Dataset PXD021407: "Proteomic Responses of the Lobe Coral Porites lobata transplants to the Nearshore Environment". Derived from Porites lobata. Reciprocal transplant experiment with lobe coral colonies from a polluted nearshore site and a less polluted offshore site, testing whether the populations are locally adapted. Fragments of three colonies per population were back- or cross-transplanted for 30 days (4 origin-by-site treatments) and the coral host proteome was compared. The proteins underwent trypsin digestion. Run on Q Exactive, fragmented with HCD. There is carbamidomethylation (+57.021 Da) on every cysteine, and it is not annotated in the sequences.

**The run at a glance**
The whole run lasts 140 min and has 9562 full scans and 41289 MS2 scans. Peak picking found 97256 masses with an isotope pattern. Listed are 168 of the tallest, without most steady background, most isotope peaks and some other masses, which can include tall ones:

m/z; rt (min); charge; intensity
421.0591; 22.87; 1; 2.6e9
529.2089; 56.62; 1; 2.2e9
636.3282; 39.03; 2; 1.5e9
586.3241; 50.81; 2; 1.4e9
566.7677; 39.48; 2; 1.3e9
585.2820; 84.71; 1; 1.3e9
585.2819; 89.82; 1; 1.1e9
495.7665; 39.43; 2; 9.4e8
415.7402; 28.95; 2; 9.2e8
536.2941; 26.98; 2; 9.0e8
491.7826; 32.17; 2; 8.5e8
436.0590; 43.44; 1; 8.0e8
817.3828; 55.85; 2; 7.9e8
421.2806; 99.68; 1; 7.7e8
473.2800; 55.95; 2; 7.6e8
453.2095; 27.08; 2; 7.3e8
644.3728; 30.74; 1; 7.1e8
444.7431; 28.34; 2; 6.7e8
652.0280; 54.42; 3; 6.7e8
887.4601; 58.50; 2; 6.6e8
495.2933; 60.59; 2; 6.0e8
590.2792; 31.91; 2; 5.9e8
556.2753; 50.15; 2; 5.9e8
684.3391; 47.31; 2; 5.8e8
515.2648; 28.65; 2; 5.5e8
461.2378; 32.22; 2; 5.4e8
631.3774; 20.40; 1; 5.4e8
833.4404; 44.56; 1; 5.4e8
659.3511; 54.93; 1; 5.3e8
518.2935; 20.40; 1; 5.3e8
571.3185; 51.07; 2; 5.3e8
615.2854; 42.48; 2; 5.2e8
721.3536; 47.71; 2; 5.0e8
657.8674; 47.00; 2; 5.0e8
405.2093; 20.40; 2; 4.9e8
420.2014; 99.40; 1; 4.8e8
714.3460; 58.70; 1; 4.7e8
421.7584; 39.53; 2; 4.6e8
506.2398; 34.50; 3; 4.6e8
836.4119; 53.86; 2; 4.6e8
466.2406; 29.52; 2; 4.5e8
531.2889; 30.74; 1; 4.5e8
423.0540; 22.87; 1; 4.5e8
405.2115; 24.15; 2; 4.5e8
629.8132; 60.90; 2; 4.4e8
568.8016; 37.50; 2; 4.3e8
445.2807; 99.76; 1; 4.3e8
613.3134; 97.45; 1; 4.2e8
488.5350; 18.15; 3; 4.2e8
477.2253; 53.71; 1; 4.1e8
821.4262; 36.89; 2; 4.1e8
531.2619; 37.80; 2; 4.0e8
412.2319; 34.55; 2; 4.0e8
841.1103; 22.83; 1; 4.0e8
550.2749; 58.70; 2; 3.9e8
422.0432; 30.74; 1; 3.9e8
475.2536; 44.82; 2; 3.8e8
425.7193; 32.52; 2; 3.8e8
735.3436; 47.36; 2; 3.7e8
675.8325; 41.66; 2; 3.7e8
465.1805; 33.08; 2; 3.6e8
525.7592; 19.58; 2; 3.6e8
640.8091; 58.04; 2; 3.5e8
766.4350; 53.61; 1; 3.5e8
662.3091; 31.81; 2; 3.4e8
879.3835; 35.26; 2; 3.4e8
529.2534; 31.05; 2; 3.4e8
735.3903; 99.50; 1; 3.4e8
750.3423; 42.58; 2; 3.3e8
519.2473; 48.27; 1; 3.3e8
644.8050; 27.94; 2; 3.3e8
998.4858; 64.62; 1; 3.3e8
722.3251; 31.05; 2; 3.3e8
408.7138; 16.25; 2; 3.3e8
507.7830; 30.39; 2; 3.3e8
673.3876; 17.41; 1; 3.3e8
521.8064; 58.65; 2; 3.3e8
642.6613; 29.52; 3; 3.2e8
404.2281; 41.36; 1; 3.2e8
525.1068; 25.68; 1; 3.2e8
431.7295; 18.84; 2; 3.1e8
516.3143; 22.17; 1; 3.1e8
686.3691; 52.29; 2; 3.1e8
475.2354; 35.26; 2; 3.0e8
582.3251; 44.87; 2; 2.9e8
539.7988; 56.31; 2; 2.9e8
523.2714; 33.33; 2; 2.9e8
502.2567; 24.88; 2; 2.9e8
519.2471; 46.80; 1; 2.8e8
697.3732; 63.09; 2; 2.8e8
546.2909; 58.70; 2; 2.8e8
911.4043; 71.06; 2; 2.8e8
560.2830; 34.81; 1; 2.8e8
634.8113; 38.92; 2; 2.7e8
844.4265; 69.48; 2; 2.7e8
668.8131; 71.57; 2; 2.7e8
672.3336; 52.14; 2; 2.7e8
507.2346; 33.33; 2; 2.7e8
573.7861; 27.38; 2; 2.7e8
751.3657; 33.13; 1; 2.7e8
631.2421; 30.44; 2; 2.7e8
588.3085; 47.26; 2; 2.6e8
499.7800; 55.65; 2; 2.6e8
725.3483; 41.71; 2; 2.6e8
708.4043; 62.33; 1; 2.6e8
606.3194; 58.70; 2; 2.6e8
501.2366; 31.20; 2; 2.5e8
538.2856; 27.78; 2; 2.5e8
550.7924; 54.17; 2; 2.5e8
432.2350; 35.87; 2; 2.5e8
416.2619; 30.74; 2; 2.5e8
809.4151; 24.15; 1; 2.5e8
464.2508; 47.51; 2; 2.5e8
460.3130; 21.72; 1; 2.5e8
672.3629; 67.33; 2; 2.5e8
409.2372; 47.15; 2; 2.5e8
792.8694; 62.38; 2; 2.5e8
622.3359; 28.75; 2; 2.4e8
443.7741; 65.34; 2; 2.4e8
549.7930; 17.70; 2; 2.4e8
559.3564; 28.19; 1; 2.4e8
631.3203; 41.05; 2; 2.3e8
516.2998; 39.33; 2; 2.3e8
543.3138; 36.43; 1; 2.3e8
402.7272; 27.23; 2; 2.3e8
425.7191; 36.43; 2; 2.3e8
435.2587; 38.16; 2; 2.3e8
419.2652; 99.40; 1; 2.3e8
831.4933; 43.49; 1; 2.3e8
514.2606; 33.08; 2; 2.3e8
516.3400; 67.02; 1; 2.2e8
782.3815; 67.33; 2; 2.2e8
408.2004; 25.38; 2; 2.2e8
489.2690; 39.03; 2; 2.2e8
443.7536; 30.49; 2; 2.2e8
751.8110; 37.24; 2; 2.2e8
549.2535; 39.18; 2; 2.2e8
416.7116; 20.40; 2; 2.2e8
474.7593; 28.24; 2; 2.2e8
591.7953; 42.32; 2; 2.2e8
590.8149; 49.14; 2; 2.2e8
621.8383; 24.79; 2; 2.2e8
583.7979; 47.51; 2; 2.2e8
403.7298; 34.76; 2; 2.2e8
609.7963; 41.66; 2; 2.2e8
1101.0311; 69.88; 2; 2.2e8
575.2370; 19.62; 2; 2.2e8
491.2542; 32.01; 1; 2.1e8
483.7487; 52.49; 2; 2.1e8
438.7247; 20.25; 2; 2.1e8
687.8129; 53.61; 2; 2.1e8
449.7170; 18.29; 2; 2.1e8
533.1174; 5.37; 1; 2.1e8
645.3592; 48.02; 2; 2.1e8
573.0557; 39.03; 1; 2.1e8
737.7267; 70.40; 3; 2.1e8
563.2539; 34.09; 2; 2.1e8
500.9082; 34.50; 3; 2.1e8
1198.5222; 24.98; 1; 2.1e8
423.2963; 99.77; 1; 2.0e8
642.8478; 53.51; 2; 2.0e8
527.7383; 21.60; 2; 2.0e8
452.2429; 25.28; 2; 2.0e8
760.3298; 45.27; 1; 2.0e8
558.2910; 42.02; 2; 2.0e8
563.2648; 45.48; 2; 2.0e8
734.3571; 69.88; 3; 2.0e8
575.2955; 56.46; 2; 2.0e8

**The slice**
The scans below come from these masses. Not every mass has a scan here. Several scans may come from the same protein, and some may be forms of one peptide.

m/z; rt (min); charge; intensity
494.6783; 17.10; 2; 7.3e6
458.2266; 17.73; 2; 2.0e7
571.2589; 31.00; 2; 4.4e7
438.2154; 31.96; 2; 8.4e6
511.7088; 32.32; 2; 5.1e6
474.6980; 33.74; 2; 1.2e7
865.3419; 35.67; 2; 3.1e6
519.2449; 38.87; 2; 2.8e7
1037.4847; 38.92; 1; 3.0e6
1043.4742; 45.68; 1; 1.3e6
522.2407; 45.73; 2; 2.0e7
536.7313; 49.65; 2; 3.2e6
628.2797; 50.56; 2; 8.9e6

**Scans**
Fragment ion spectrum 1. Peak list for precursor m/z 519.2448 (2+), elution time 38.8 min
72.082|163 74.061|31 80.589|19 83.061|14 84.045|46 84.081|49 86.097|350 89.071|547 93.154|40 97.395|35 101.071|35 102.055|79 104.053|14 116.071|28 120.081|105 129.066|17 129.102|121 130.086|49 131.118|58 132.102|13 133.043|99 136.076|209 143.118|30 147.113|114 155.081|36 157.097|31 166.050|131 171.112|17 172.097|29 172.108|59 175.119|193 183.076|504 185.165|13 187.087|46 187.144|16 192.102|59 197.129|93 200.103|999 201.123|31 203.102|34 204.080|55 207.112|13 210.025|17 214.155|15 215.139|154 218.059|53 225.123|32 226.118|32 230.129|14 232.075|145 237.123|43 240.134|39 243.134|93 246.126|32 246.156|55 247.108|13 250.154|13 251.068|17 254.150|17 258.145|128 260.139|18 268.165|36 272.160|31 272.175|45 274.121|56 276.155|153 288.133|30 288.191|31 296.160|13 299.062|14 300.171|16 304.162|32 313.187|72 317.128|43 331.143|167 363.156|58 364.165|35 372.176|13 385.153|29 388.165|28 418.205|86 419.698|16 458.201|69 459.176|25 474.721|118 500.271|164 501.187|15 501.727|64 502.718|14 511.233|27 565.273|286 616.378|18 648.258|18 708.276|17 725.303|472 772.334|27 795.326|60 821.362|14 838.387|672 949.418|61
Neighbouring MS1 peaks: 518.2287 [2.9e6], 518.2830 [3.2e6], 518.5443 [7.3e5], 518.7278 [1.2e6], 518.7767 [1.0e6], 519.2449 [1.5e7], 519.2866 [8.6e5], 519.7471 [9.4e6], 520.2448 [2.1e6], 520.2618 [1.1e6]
Peaks accounted for: 175.119 (y(1) +R); 304.162 (y(2) +E); 418.205 (y(3) +N); 565.273 (y(4) +F); 725.303 (y(5) +C); 363.156 (y(5)^2+); 838.387 (y(6) +L); 419.698 (y(6)^2+); 200.103 (b(2) +AQ); 313.187 (b(3) +L); 708.276 (y(5)-NH3); 821.362 (y(6)-NH3); 949.418 (y(7)-NH3); 474.721 (y(7)-H2O^2+); 183.076 (b(2)-NH3); 296.160 (b(3)-NH3); 172.108 (a(2)); 246.126 (LC-CO internal); 274.121 (LC internal); 84.045 (immonium E-H2O); 86.097 (immonium L/I); 101.071 (immonium Q); 102.055 (immonium E); 120.081 (immonium F); 133.043 (immonium C(cam))
Potential peptides:
* AQLCFNER (very strong)
Source protein: Chitin-binding type-2 domain-containing protein (PLOB_00037389, A0ABN8P9A9)

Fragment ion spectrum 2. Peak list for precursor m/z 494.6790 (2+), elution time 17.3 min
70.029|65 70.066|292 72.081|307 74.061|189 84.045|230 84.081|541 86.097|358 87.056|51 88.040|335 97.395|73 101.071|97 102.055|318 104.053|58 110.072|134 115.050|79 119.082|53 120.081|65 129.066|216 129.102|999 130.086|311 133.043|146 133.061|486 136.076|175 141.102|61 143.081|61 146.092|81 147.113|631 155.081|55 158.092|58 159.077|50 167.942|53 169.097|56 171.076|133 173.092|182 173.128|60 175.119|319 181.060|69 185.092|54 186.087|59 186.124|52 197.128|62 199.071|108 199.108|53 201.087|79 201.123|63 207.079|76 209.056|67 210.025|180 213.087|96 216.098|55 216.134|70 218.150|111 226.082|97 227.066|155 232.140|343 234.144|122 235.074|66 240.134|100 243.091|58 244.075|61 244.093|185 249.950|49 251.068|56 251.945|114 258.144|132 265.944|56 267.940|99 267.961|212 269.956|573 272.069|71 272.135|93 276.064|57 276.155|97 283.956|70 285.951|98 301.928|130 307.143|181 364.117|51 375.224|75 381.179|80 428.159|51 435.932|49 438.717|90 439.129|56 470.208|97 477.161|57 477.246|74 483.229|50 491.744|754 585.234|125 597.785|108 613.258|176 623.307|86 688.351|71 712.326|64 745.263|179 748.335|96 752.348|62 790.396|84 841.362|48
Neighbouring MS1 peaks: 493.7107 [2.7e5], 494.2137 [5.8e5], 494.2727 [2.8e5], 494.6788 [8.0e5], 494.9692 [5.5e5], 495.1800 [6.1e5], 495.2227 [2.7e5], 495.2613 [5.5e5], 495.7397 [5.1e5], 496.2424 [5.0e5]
Peaks accounted for: 147.113 (y(1) +K); 307.143 (y(2) +C); 470.208 (y(3) +Y); 585.234 (y(4) +D); 745.263 (y(5) +C); 244.093 (b(2) +DQ); 129.102 (y(1)-H2O); 130.086 (y(1)-NH3); 428.159 (y(6)-H2O^2+); 226.082 (b(2)-H2O); 227.066 (b(2)-NH3); 88.040 (a(1)); 216.098 (a(2)); 84.045 (immonium Q-NH3); 84.081 (immonium K-NH3); 101.071 (immonium Q); 133.043 (immonium C(cam)); 136.076 (immonium Y)
Potential peptides:
* DQCDYCK (very strong)
Source protein: Chitin-binding type-2 domain-containing protein (PLOB_00037389, A0ABN8P9A9)

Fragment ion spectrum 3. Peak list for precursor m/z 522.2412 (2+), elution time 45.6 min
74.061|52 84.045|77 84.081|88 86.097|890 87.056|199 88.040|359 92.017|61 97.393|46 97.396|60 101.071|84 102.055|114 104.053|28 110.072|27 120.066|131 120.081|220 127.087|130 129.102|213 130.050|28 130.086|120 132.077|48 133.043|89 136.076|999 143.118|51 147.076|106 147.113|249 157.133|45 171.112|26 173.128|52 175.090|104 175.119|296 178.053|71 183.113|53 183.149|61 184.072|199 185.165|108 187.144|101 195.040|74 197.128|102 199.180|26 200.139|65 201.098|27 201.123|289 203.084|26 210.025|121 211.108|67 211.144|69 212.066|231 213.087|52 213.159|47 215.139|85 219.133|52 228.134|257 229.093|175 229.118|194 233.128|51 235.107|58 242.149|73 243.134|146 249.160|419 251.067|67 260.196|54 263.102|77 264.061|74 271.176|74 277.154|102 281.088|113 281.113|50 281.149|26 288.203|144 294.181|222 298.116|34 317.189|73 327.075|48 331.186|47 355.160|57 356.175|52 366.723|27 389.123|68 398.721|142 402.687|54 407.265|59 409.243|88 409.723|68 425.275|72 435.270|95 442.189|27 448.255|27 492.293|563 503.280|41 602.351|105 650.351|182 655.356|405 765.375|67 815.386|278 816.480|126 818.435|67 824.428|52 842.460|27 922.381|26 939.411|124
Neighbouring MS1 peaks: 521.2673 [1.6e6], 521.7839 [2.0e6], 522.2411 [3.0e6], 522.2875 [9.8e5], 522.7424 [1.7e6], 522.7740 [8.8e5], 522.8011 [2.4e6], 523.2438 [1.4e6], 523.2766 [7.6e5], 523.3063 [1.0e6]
Peaks accounted for: 175.119 (y(1) +R); 288.203 (y(2) +I); 435.270 (y(3) +F); 492.293 (y(4) +G); 655.356 (y(5) +Y); 815.386 (y(6) +C); 229.093 (b(2) +NN); 389.123 (b(3) +C); 271.176 (y(2)-NH3); 212.066 (b(2)-NH3); 87.056 (a(1)); 201.098 (a(2)); 86.097 (immonium L/I); 120.081 (immonium F); 133.043 (immonium C(cam)); 136.076 (immonium Y)
Potential peptides:
* NNCYGFIR (very strong)
Source protein: Chitin-binding type-2 domain-containing protein (PLOB_00037389, A0ABN8P9A9)

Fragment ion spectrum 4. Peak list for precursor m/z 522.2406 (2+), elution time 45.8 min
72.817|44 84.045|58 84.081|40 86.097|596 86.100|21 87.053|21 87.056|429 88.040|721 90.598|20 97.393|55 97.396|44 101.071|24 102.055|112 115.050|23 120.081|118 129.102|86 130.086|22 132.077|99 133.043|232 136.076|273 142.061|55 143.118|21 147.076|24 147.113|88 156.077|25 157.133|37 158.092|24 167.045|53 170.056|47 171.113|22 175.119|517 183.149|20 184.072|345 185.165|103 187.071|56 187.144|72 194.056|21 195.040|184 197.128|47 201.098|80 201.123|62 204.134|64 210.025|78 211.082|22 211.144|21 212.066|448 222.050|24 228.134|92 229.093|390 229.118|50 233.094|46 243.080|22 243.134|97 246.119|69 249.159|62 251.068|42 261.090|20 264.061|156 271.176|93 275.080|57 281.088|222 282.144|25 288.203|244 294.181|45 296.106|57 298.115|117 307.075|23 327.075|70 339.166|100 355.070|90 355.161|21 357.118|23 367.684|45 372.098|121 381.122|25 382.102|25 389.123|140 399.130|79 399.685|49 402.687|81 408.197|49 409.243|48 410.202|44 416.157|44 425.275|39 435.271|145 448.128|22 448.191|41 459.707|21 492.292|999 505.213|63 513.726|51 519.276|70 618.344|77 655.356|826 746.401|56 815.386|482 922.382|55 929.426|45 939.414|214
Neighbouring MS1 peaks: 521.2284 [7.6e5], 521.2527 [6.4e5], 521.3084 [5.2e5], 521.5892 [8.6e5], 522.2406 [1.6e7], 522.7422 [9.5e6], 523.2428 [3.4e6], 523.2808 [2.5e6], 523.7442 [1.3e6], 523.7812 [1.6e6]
The same precursor as scan 3 and at about the same time. Recurring here: that scan's b(2), b(3), y(1), y(2), y(3), y(4), y(5) and y(6).
Peaks accounted for: 175.119 (y(1) +R); 288.203 (y(2) +I); 435.271 (y(3) +F); 492.292 (y(4) +G); 655.356 (y(5) +Y); 815.386 (y(6) +C); 408.197 (y(6)^2+); 929.426 (y(7) +N); 229.093 (b(2) +NN); 389.123 (b(3) +C); 158.092 (y(1)-NH3); 271.176 (y(2)-NH3); 399.685 (y(6)-NH3^2+); 211.082 (b(2)-H2O); 212.066 (b(2)-NH3); 372.098 (b(3)-NH3); 87.056 (a(1)); 201.098 (a(2)); 513.726 (precursor-NH3^2+); 275.080 (NC internal); 381.122 (CYG internal); 86.097 (immonium L/I); 120.081 (immonium F); 133.043 (immonium C(cam)); 136.076 (immonium Y)
Potential peptides:
* NNCYGFIR (very strong)
Source protein: Chitin-binding type-2 domain-containing protein (PLOB_00037389, A0ABN8P9A9)

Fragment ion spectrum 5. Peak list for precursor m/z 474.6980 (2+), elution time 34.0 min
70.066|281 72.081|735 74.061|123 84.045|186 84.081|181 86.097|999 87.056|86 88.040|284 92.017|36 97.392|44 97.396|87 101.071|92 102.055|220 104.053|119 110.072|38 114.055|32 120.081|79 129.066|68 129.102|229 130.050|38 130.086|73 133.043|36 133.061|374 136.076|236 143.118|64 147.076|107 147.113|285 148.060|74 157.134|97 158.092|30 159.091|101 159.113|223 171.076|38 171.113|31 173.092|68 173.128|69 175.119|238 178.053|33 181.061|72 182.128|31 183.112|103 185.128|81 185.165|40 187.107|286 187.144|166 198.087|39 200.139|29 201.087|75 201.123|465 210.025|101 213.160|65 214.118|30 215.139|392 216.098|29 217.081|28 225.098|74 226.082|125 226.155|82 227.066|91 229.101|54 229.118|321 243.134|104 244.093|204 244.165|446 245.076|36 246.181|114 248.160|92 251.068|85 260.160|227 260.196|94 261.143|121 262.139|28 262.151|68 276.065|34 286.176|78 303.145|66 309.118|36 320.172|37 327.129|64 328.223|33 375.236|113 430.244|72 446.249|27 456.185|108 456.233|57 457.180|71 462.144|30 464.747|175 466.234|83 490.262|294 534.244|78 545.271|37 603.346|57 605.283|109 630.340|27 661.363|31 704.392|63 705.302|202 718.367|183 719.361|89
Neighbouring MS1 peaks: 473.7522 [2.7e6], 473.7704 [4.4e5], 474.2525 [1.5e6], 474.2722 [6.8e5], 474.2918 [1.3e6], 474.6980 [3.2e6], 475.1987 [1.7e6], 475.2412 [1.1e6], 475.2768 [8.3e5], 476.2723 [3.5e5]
Peaks accounted for: 147.113 (y(1) +K); 244.165 (y(2) +P); 430.244 (y(3) +W); 545.271 (y(4) +D); 705.302 (y(5) +C); 244.093 (b(2) +DQ); 129.102 (y(1)-H2O); 130.086 (y(1)-NH3); 226.155 (y(2)-H2O); 226.082 (b(2)-H2O); 227.066 (b(2)-NH3); 88.040 (a(1)); 216.098 (a(2)); 70.066 (immonium P); 84.045 (immonium Q-NH3); 84.081 (immonium K-NH3); 101.071 (immonium Q); 133.043 (immonium C(cam)); 159.091 (immonium W)
Potential peptides:
* DQCDWPK (moderate)
Source protein: Chitin-binding type-2 domain-containing protein (PLOB_00037389, A0ABN8P9A9), if the peptide is right

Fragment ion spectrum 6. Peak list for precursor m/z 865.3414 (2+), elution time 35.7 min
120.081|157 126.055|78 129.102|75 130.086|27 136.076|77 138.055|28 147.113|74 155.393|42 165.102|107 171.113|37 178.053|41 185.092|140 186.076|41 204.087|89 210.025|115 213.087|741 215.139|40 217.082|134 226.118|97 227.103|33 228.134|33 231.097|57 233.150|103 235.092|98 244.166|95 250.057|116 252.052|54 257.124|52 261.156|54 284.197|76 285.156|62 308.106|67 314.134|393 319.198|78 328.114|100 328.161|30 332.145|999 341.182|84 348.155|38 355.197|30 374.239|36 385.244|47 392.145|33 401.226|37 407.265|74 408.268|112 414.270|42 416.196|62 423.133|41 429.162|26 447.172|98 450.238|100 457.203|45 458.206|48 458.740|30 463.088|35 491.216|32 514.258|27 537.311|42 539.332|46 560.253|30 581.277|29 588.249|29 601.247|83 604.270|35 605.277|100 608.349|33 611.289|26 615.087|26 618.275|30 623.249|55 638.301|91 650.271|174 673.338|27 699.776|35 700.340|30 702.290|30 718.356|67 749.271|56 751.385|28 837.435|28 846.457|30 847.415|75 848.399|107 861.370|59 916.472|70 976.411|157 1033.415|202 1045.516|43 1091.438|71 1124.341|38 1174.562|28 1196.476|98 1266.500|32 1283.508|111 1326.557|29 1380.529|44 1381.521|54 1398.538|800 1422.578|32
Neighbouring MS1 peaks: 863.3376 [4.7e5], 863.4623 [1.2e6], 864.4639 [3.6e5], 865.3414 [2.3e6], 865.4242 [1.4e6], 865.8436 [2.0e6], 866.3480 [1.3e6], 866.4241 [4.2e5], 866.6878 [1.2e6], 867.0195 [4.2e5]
Peaks accounted for: 235.092 (y(2) +DT); 332.145 (y(3) +P); 447.172 (y(4) +D); 1422.578 (y(13)); 308.106 (b(2) +FC); 423.133 (b(3) +D); 650.271 (b(5) +AR); 861.370 (b(7) +PN); 1033.415 (b(9) +GD); 1196.476 (b(10) +Y); 1283.508 (b(11) +S); 1398.538 (b(12) +D); 699.776 (b(12)^2+); 217.082 (y(2)-H2O); 314.134 (y(3)-H2O); 429.162 (y(4)-H2O); 1380.529 (b(12)-H2O); 1381.521 (b(12)-NH3); 185.092 (DP-CO internal); 213.087 (DP internal); 328.114 (DPD internal); 120.081 (immonium F); 136.076 (immonium Y)
Potential peptides:
* FCDARPNGDYSDPDT (very strong)
Source protein: Chitin-binding type-2 domain-containing protein (PLOB_00037389, A0ABN8P9A9)

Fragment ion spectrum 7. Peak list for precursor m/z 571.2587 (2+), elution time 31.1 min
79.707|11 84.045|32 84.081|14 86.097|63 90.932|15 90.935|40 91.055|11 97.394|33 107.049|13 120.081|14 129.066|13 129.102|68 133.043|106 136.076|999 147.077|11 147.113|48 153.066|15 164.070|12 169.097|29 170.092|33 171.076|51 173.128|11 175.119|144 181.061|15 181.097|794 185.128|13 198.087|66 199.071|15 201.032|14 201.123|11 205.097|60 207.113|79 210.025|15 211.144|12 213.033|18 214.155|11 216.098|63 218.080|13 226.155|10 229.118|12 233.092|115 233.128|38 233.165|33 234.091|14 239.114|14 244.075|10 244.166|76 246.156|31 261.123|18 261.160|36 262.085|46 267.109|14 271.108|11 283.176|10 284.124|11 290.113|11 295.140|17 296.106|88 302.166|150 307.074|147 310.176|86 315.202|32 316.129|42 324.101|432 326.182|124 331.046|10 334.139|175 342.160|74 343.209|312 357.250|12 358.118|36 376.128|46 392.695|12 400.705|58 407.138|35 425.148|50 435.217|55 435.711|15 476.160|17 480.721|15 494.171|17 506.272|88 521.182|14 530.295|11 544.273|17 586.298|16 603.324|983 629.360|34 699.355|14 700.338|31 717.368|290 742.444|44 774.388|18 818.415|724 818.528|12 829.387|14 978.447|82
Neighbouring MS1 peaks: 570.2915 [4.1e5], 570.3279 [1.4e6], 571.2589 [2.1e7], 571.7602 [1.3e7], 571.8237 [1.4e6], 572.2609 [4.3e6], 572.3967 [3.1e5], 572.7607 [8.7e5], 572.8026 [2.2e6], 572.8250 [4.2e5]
Peaks accounted for: 175.119 (y(1) +R); 246.156 (y(2) +A); 343.209 (y(3) +P); 506.272 (y(4) +Y); 603.324 (y(5) +P); 302.166 (y(5)^2+); 717.368 (y(6) +N); 818.415 (y(7) +T); 978.447 (y(8) +C); 324.101 (b(2) +YC); 425.148 (b(3) +T); 326.182 (y(3)-NH3); 586.298 (y(5)-NH3); 700.338 (y(6)-NH3); 400.705 (y(7)-H2O^2+); 480.721 (y(8)-H2O^2+); 407.138 (b(3)-H2O); 521.182 (b(4)-H2O); 296.106 (a(2)); 169.097 (PA internal); 198.087 (TN-H2O internal); 216.098 (TN internal); 233.128 (PY-CO internal); 234.091 (CT-CO internal); 244.075 (CT-H2O internal); 261.123 (PY internal); 262.085 (CT internal); 358.118 (CTN-H2O internal); 376.128 (CTN internal); 133.043 (immonium C(cam)); 136.076 (immonium Y)
Potential peptides:
* YCTNPYPAR (very strong)
Source protein: Chitin-binding type-2 domain-containing protein (PLOB_00037389, A0ABN8P9A9)
Probable co-eluting peptide: EATVIVSQPAK, charge 2, m/z 571.82; its peaks: 147.113 (y(1)); 315.202 (y(3)); 530.295 (y(5)); 629.360 (y(6)); 742.444 (y(7))

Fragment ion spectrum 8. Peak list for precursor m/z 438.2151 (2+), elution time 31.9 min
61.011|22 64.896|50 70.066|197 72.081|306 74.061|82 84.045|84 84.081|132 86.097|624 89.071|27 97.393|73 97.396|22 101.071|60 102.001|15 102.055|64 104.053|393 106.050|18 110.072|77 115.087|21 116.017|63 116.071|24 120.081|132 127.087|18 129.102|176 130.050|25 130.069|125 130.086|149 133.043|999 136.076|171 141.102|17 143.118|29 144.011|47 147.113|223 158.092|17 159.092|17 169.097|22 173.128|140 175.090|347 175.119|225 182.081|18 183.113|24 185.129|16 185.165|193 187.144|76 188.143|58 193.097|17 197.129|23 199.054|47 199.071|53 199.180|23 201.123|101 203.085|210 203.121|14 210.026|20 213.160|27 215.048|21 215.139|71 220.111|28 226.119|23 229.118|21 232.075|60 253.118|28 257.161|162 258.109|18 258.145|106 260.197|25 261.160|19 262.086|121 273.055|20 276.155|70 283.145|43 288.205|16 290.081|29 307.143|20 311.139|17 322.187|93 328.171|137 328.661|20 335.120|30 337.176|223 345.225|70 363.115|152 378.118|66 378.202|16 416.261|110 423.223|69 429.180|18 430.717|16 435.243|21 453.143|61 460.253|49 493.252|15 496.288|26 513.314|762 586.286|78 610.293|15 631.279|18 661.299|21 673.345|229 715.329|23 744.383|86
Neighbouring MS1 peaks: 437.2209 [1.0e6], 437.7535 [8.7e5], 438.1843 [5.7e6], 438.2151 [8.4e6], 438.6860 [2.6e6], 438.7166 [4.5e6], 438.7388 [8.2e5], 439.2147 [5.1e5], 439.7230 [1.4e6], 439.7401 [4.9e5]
Peaks accounted for: 175.119 (y(1) +R); 288.205 (y(2) +L); 345.225 (y(3) +G); 416.261 (y(4) +A); 513.314 (y(5) +P); 257.161 (y(5)^2+); 673.345 (y(6) +C); 337.176 (y(6)^2+); 744.383 (y(7) +A); 203.085 (b(2) +MA); 363.115 (b(3) +C); 158.092 (y(1)-NH3); 496.288 (y(5)-NH3); 328.661 (y(6)-NH3^2+); 175.090 (a(2)); 335.120 (a(3)); 141.102 (PA-CO internal); 169.097 (PA internal); 226.119 (PAG internal); 232.075 (AC internal); 70.066 (immonium P); 86.097 (immonium L/I); 104.053 (immonium M); 133.043 (immonium C(cam))
Potential peptides:
* MACPAGLR (very strong)
Source protein: Chitin-binding type-2 domain-containing protein (PLOB_00037389, A0ABN8P9A9)

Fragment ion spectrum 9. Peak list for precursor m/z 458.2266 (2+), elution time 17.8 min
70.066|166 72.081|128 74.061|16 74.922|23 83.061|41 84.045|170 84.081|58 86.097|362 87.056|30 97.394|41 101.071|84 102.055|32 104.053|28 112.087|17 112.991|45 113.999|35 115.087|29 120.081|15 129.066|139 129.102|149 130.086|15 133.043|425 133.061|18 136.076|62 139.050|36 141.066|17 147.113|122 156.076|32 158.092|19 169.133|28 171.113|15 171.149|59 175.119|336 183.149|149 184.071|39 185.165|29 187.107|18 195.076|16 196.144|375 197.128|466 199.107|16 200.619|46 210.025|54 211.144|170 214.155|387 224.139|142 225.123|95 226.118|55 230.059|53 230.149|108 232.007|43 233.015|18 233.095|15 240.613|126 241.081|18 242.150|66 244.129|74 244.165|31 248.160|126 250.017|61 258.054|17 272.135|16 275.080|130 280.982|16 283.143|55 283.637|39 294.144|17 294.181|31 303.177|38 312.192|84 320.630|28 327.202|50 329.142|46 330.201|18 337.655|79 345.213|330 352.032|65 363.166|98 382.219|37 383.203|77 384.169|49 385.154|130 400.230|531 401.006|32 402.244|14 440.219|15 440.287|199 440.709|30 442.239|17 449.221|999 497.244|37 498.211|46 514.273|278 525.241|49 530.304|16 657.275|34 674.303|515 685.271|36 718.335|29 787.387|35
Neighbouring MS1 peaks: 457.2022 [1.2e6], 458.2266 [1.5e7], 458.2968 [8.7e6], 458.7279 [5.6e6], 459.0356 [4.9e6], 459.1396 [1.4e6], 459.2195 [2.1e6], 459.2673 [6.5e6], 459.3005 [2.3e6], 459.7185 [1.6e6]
Peaks accounted for: 175.119 (y(1) +R); 303.177 (y(2) +Q); 400.230 (y(3) +P); 514.273 (y(4) +N); 674.303 (y(5) +C); 337.655 (y(5)^2+); 787.387 (y(6) +I); 242.150 (b(2) +QI); 158.092 (y(1)-NH3); 382.219 (y(3)-H2O); 383.203 (y(3)-NH3); 497.244 (y(4)-NH3); 657.275 (y(5)-NH3); 329.142 (y(5)-NH3^2+); 224.139 (b(2)-H2O); 225.123 (b(2)-NH3); 384.169 (b(3)-H2O); 385.154 (b(3)-NH3); 498.211 (b(4)-H2O); 101.071 (a(1)); 214.155 (a(2)); 449.221 (precursor-H2O^2+); 226.118 (PQ internal); 275.080 (CN internal); 70.066 (immonium P); 84.045 (immonium Q-NH3); 86.097 (immonium L/I); 87.056 (immonium N); 112.087 (immonium R-NH3); 133.043 (immonium C(cam))
Potential peptides:
* QICNPQR (very strong)
Source protein: Chitin-binding type-2 domain-containing protein (PLOB_00037389, A0ABN8P9A9)

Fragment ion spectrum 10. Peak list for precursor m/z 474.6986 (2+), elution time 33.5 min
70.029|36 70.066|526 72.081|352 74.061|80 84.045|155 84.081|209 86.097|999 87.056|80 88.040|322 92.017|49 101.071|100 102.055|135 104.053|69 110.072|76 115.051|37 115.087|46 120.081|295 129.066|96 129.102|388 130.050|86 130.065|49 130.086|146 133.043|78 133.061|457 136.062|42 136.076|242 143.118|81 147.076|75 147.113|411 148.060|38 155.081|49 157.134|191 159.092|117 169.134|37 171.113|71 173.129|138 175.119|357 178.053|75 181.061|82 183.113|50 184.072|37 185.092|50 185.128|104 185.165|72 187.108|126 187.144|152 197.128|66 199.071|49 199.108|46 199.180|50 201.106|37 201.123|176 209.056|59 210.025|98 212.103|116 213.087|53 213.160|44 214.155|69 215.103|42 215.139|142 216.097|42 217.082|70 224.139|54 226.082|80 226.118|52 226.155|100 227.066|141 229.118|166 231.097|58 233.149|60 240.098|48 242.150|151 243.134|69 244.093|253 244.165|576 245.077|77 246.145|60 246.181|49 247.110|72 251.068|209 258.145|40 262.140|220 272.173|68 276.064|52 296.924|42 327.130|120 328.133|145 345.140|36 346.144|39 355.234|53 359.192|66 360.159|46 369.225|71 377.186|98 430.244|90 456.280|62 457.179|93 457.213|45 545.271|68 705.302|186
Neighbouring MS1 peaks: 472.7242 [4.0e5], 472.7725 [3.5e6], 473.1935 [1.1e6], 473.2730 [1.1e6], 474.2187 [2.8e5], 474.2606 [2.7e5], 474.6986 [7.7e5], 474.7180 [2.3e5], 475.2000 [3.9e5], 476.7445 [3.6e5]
Peaks accounted for: 147.113 (y(1) +K); 244.165 (y(2) +P); 430.244 (y(3) +W); 545.271 (y(4) +D); 705.302 (y(5) +C); 244.093 (b(2) +DQ); 129.102 (y(1)-H2O); 130.086 (y(1)-NH3); 226.155 (y(2)-H2O); 226.082 (b(2)-H2O); 227.066 (b(2)-NH3); 88.040 (a(1)); 216.097 (a(2)); 70.066 (immonium P); 84.045 (immonium Q-NH3); 84.081 (immonium K-NH3); 101.071 (immonium Q); 133.043 (immonium C(cam)); 159.092 (immonium W)
Potential peptides:
* DQCDWPK (strong)
Source protein: Chitin-binding type-2 domain-containing protein (PLOB_00037389, A0ABN8P9A9)

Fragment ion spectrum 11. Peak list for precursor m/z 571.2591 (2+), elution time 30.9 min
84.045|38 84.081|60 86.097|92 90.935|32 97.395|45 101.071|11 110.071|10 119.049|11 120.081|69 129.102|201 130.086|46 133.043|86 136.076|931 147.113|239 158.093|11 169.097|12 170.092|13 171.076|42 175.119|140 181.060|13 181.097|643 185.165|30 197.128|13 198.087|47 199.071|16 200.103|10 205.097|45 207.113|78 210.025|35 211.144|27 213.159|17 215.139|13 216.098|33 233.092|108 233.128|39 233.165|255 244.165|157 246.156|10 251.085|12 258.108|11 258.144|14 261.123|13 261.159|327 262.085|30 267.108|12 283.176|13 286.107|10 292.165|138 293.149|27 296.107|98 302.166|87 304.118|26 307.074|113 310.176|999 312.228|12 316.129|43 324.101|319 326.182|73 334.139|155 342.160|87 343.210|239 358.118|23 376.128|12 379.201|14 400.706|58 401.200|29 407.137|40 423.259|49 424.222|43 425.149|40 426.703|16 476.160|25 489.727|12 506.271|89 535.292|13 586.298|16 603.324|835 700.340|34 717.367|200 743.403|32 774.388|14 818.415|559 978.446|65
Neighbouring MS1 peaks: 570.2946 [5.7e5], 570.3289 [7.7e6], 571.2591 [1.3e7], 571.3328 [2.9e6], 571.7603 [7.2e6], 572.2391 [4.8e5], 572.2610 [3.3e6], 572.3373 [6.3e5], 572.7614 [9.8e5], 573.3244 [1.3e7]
The same precursor as scan 7 and at about the same time. Shared peaks include scan 7's y(2), y(3), y(4), y(5), y(5)^2+, y(6), y(7) and y(8).
Peaks accounted for: 175.119 (y(1) +R); 246.156 (y(2) +A); 343.210 (y(3) +P); 506.271 (y(4) +Y); 603.324 (y(5) +P); 302.166 (y(5)^2+); 717.367 (y(6) +N); 818.415 (y(7) +T); 978.446 (y(8) +C); 489.727 (y(8)^2+); 324.101 (b(2) +YC); 425.149 (b(3) +T); 158.093 (y(1)-NH3); 326.182 (y(3)-NH3); 586.298 (y(5)-NH3); 700.340 (y(6)-NH3); 400.706 (y(7)-H2O^2+); 401.200 (y(7)-NH3^2+); 407.137 (b(3)-H2O); 296.107 (a(2)); 169.097 (PA internal); 198.087 (TN-H2O internal); 216.098 (TN internal); 233.128 (PY-CO internal); 261.123 (PY internal); 262.085 (CT internal); 358.118 (CTN-H2O internal); 376.128 (CTN internal); 133.043 (immonium C(cam)); 136.076 (immonium Y)
Potential peptides:
* YCTNPYPAR (very strong)
Source protein: Chitin-binding type-2 domain-containing protein (PLOB_00037389, A0ABN8P9A9)

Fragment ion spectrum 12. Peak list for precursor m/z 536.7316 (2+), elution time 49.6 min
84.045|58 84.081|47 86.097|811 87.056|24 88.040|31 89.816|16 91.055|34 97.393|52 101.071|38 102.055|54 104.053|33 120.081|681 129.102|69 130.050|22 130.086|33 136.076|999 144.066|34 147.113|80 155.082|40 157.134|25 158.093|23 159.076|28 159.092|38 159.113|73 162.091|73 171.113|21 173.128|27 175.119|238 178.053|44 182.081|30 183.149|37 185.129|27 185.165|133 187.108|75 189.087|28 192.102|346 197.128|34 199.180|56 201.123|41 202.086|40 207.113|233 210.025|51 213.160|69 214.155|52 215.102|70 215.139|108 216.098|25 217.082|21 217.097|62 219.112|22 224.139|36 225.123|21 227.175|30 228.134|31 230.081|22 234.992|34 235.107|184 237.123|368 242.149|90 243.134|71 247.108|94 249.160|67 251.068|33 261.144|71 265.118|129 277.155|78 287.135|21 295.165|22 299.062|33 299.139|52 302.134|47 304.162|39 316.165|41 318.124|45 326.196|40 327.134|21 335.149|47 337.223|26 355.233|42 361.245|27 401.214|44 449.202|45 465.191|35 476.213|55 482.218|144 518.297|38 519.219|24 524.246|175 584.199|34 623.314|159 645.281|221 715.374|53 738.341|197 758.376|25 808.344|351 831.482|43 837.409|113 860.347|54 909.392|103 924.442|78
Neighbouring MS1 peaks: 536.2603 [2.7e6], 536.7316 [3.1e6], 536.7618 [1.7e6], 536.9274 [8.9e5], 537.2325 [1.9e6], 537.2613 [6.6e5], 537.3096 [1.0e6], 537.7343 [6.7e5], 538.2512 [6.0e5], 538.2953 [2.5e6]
Peaks accounted for: 175.119 (y(1) +R); 335.149 (y(2) +C); 482.218 (y(3) +F); 645.281 (y(4) +Y); 808.344 (y(5) +Y); 909.392 (y(6) +T); 265.118 (b(2) +YT); 158.093 (y(1)-NH3); 318.124 (y(2)-NH3); 465.191 (y(3)-NH3); 247.108 (b(2)-H2O); 237.123 (a(2)); 120.081 (immonium F); 136.076 (immonium Y)
Potential peptides:
* YTYYFCR (very strong)
Source protein: Chitin-binding type-2 domain-containing protein (PLOB_00037389, A0ABN8P9A9)

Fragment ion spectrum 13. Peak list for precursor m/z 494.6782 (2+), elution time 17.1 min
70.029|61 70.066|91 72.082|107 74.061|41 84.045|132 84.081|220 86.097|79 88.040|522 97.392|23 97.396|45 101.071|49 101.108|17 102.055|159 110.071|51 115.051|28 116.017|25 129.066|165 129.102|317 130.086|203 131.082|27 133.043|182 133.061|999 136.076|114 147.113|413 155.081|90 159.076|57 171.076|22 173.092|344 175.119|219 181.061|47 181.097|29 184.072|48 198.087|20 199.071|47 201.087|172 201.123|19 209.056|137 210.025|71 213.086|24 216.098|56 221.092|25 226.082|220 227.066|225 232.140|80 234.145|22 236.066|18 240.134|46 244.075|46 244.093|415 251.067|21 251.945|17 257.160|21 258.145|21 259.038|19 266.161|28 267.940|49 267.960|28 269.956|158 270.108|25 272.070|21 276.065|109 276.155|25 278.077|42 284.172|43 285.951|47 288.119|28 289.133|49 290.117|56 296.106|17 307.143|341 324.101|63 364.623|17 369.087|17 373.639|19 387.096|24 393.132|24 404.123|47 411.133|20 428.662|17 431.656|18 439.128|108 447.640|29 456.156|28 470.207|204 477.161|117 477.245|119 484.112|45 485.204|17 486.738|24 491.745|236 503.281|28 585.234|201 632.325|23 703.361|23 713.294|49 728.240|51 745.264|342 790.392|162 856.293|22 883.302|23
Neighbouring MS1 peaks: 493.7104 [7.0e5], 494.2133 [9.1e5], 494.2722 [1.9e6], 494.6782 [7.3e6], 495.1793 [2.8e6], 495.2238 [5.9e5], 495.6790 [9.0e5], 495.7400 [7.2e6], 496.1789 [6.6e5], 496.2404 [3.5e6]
Same precursor as scan 2 and at about the same time. Shared peaks include that scan's b(2), y(1), y(2), y(3), y(4) and y(5).
Peaks accounted for: 147.113 (y(1) +K); 307.143 (y(2) +C); 470.207 (y(3) +Y); 585.234 (y(4) +D); 745.264 (y(5) +C); 244.093 (b(2) +DQ); 404.123 (b(3) +C); 129.102 (y(1)-H2O); 130.086 (y(1)-NH3); 289.133 (y(2)-H2O); 290.117 (y(2)-NH3); 728.240 (y(5)-NH3); 364.623 (y(5)-NH3^2+); 856.293 (y(6)-NH3); 226.082 (b(2)-H2O); 227.066 (b(2)-NH3); 387.096 (b(3)-NH3); 88.040 (a(1)); 216.098 (a(2)); 439.128 (CDY internal); 84.045 (immonium Q-NH3); 84.081 (immonium K-NH3); 101.071 (immonium Q); 101.108 (immonium K); 133.043 (immonium C(cam)); 136.076 (immonium Y)
Potential peptides:
* DQCDYCK (very strong)
Source protein: Chitin-binding type-2 domain-containing protein (PLOB_00037389, A0ABN8P9A9)

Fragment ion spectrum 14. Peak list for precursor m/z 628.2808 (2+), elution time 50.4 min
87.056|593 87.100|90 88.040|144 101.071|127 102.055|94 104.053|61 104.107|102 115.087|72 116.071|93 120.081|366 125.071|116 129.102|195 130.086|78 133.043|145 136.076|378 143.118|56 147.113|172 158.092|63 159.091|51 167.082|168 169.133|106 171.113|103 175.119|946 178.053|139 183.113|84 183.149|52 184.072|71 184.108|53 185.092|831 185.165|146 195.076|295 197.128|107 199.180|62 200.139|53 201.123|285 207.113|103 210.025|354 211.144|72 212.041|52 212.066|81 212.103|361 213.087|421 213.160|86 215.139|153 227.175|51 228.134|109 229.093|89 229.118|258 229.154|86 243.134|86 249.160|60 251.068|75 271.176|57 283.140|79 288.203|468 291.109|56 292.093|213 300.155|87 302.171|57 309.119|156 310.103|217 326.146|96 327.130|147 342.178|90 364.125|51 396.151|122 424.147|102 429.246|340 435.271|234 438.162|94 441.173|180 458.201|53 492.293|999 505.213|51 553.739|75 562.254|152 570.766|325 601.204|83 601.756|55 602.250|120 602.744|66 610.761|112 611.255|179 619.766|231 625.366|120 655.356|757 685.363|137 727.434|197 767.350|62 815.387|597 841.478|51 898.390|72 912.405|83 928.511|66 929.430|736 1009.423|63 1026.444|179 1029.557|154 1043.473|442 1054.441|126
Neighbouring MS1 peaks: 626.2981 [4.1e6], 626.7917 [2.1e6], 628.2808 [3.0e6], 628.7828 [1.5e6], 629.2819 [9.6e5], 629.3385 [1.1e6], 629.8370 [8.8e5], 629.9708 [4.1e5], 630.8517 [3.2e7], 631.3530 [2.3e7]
Relative to scan 3, the neutral mass is about 212.08 Da heavier. Shared peaks include that scan's y(1), y(2), y(3), y(4), y(5) and y(6). Shifted by that mass: that scan's b(2) to 441.173 (b(4) here), b(3) to 601.204 (b(5) here).
Peaks accounted for: 175.119 (y(1) +R); 288.203 (y(2) +I); 435.271 (y(3) +F); 492.293 (y(4) +G); 655.356 (y(5) +Y); 815.387 (y(6) +C); 929.430 (y(7) +N); 1043.473 (y(8) +N); 570.766 (y(9)^2+ +P); 213.087 (b(2) +DP); 327.130 (b(3) +N); 441.173 (b(4) +N); 601.204 (b(5) +C); 158.092 (y(1)-NH3); 271.176 (y(2)-NH3); 912.405 (y(7)-NH3); 1026.444 (y(8)-NH3); 562.254 (y(9)-NH3^2+); 195.076 (b(2)-H2O); 309.119 (b(3)-H2O); 310.103 (b(3)-NH3); 424.147 (b(4)-NH3); 88.040 (a(1)); 185.092 (a(2)); 619.766 (precursor-NH3^2+); 184.108 (PN-CO internal); 212.103 (PN internal); 229.093 (NN internal); 326.146 (PNN internal); 87.056 (immonium N); 120.081 (immonium F); 133.043 (immonium C(cam)); 136.076 (immonium Y)
Potential peptides:
* DPNNCYGFIR (very strong)
Source protein: Chitin-binding type-2 domain-containing protein (PLOB_00037389, A0ABN8P9A9)

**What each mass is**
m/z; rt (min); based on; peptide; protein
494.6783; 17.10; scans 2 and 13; DQCDYCK; Chitin-binding type-2 domain-containing protein (A0ABN8P9A9)
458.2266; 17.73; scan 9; QICNPQR; Chitin-binding type-2 domain-containing protein (A0ABN8P9A9)
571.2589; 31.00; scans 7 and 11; YCTNPYPAR; Chitin-binding type-2 domain-containing protein (A0ABN8P9A9)
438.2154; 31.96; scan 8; MACPAGLR; Chitin-binding type-2 domain-containing protein (A0ABN8P9A9)
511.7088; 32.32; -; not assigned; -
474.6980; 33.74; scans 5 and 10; DQCDWPK; Chitin-binding type-2 domain-containing protein (A0ABN8P9A9)
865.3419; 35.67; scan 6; FCDARPNGDYSDPDT; Chitin-binding type-2 domain-containing protein (A0ABN8P9A9)
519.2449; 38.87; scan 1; AQLCFNER; Chitin-binding type-2 domain-containing protein (A0ABN8P9A9)
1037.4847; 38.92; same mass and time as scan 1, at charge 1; AQLCFNER; Chitin-binding type-2 domain-containing protein (A0ABN8P9A9)
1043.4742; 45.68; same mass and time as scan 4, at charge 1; NNCYGFIR; Chitin-binding type-2 domain-containing protein (A0ABN8P9A9)
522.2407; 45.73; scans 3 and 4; NNCYGFIR; Chitin-binding type-2 domain-containing protein (A0ABN8P9A9)
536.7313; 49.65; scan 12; YTYYFCR; Chitin-binding type-2 domain-containing protein (A0ABN8P9A9)
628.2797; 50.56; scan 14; DPNNCYGFIR; Chitin-binding type-2 domain-containing protein (A0ABN8P9A9)

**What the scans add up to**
- Scans 1, 2, 3, 4, 6, 7, 8, 9, 10, 11, 12, 13 and 14: 10 peptides of Chitin-binding type-2 domain-containing protein (PLOB_00037389, A0ABN8P9A9). These scans cover residues 177-184, 330-336, 490-496, 530-538, 551-557, 575-589, 631-640, 708-715 and 717-723 of its 840 residues. Scan 5 may belong here too.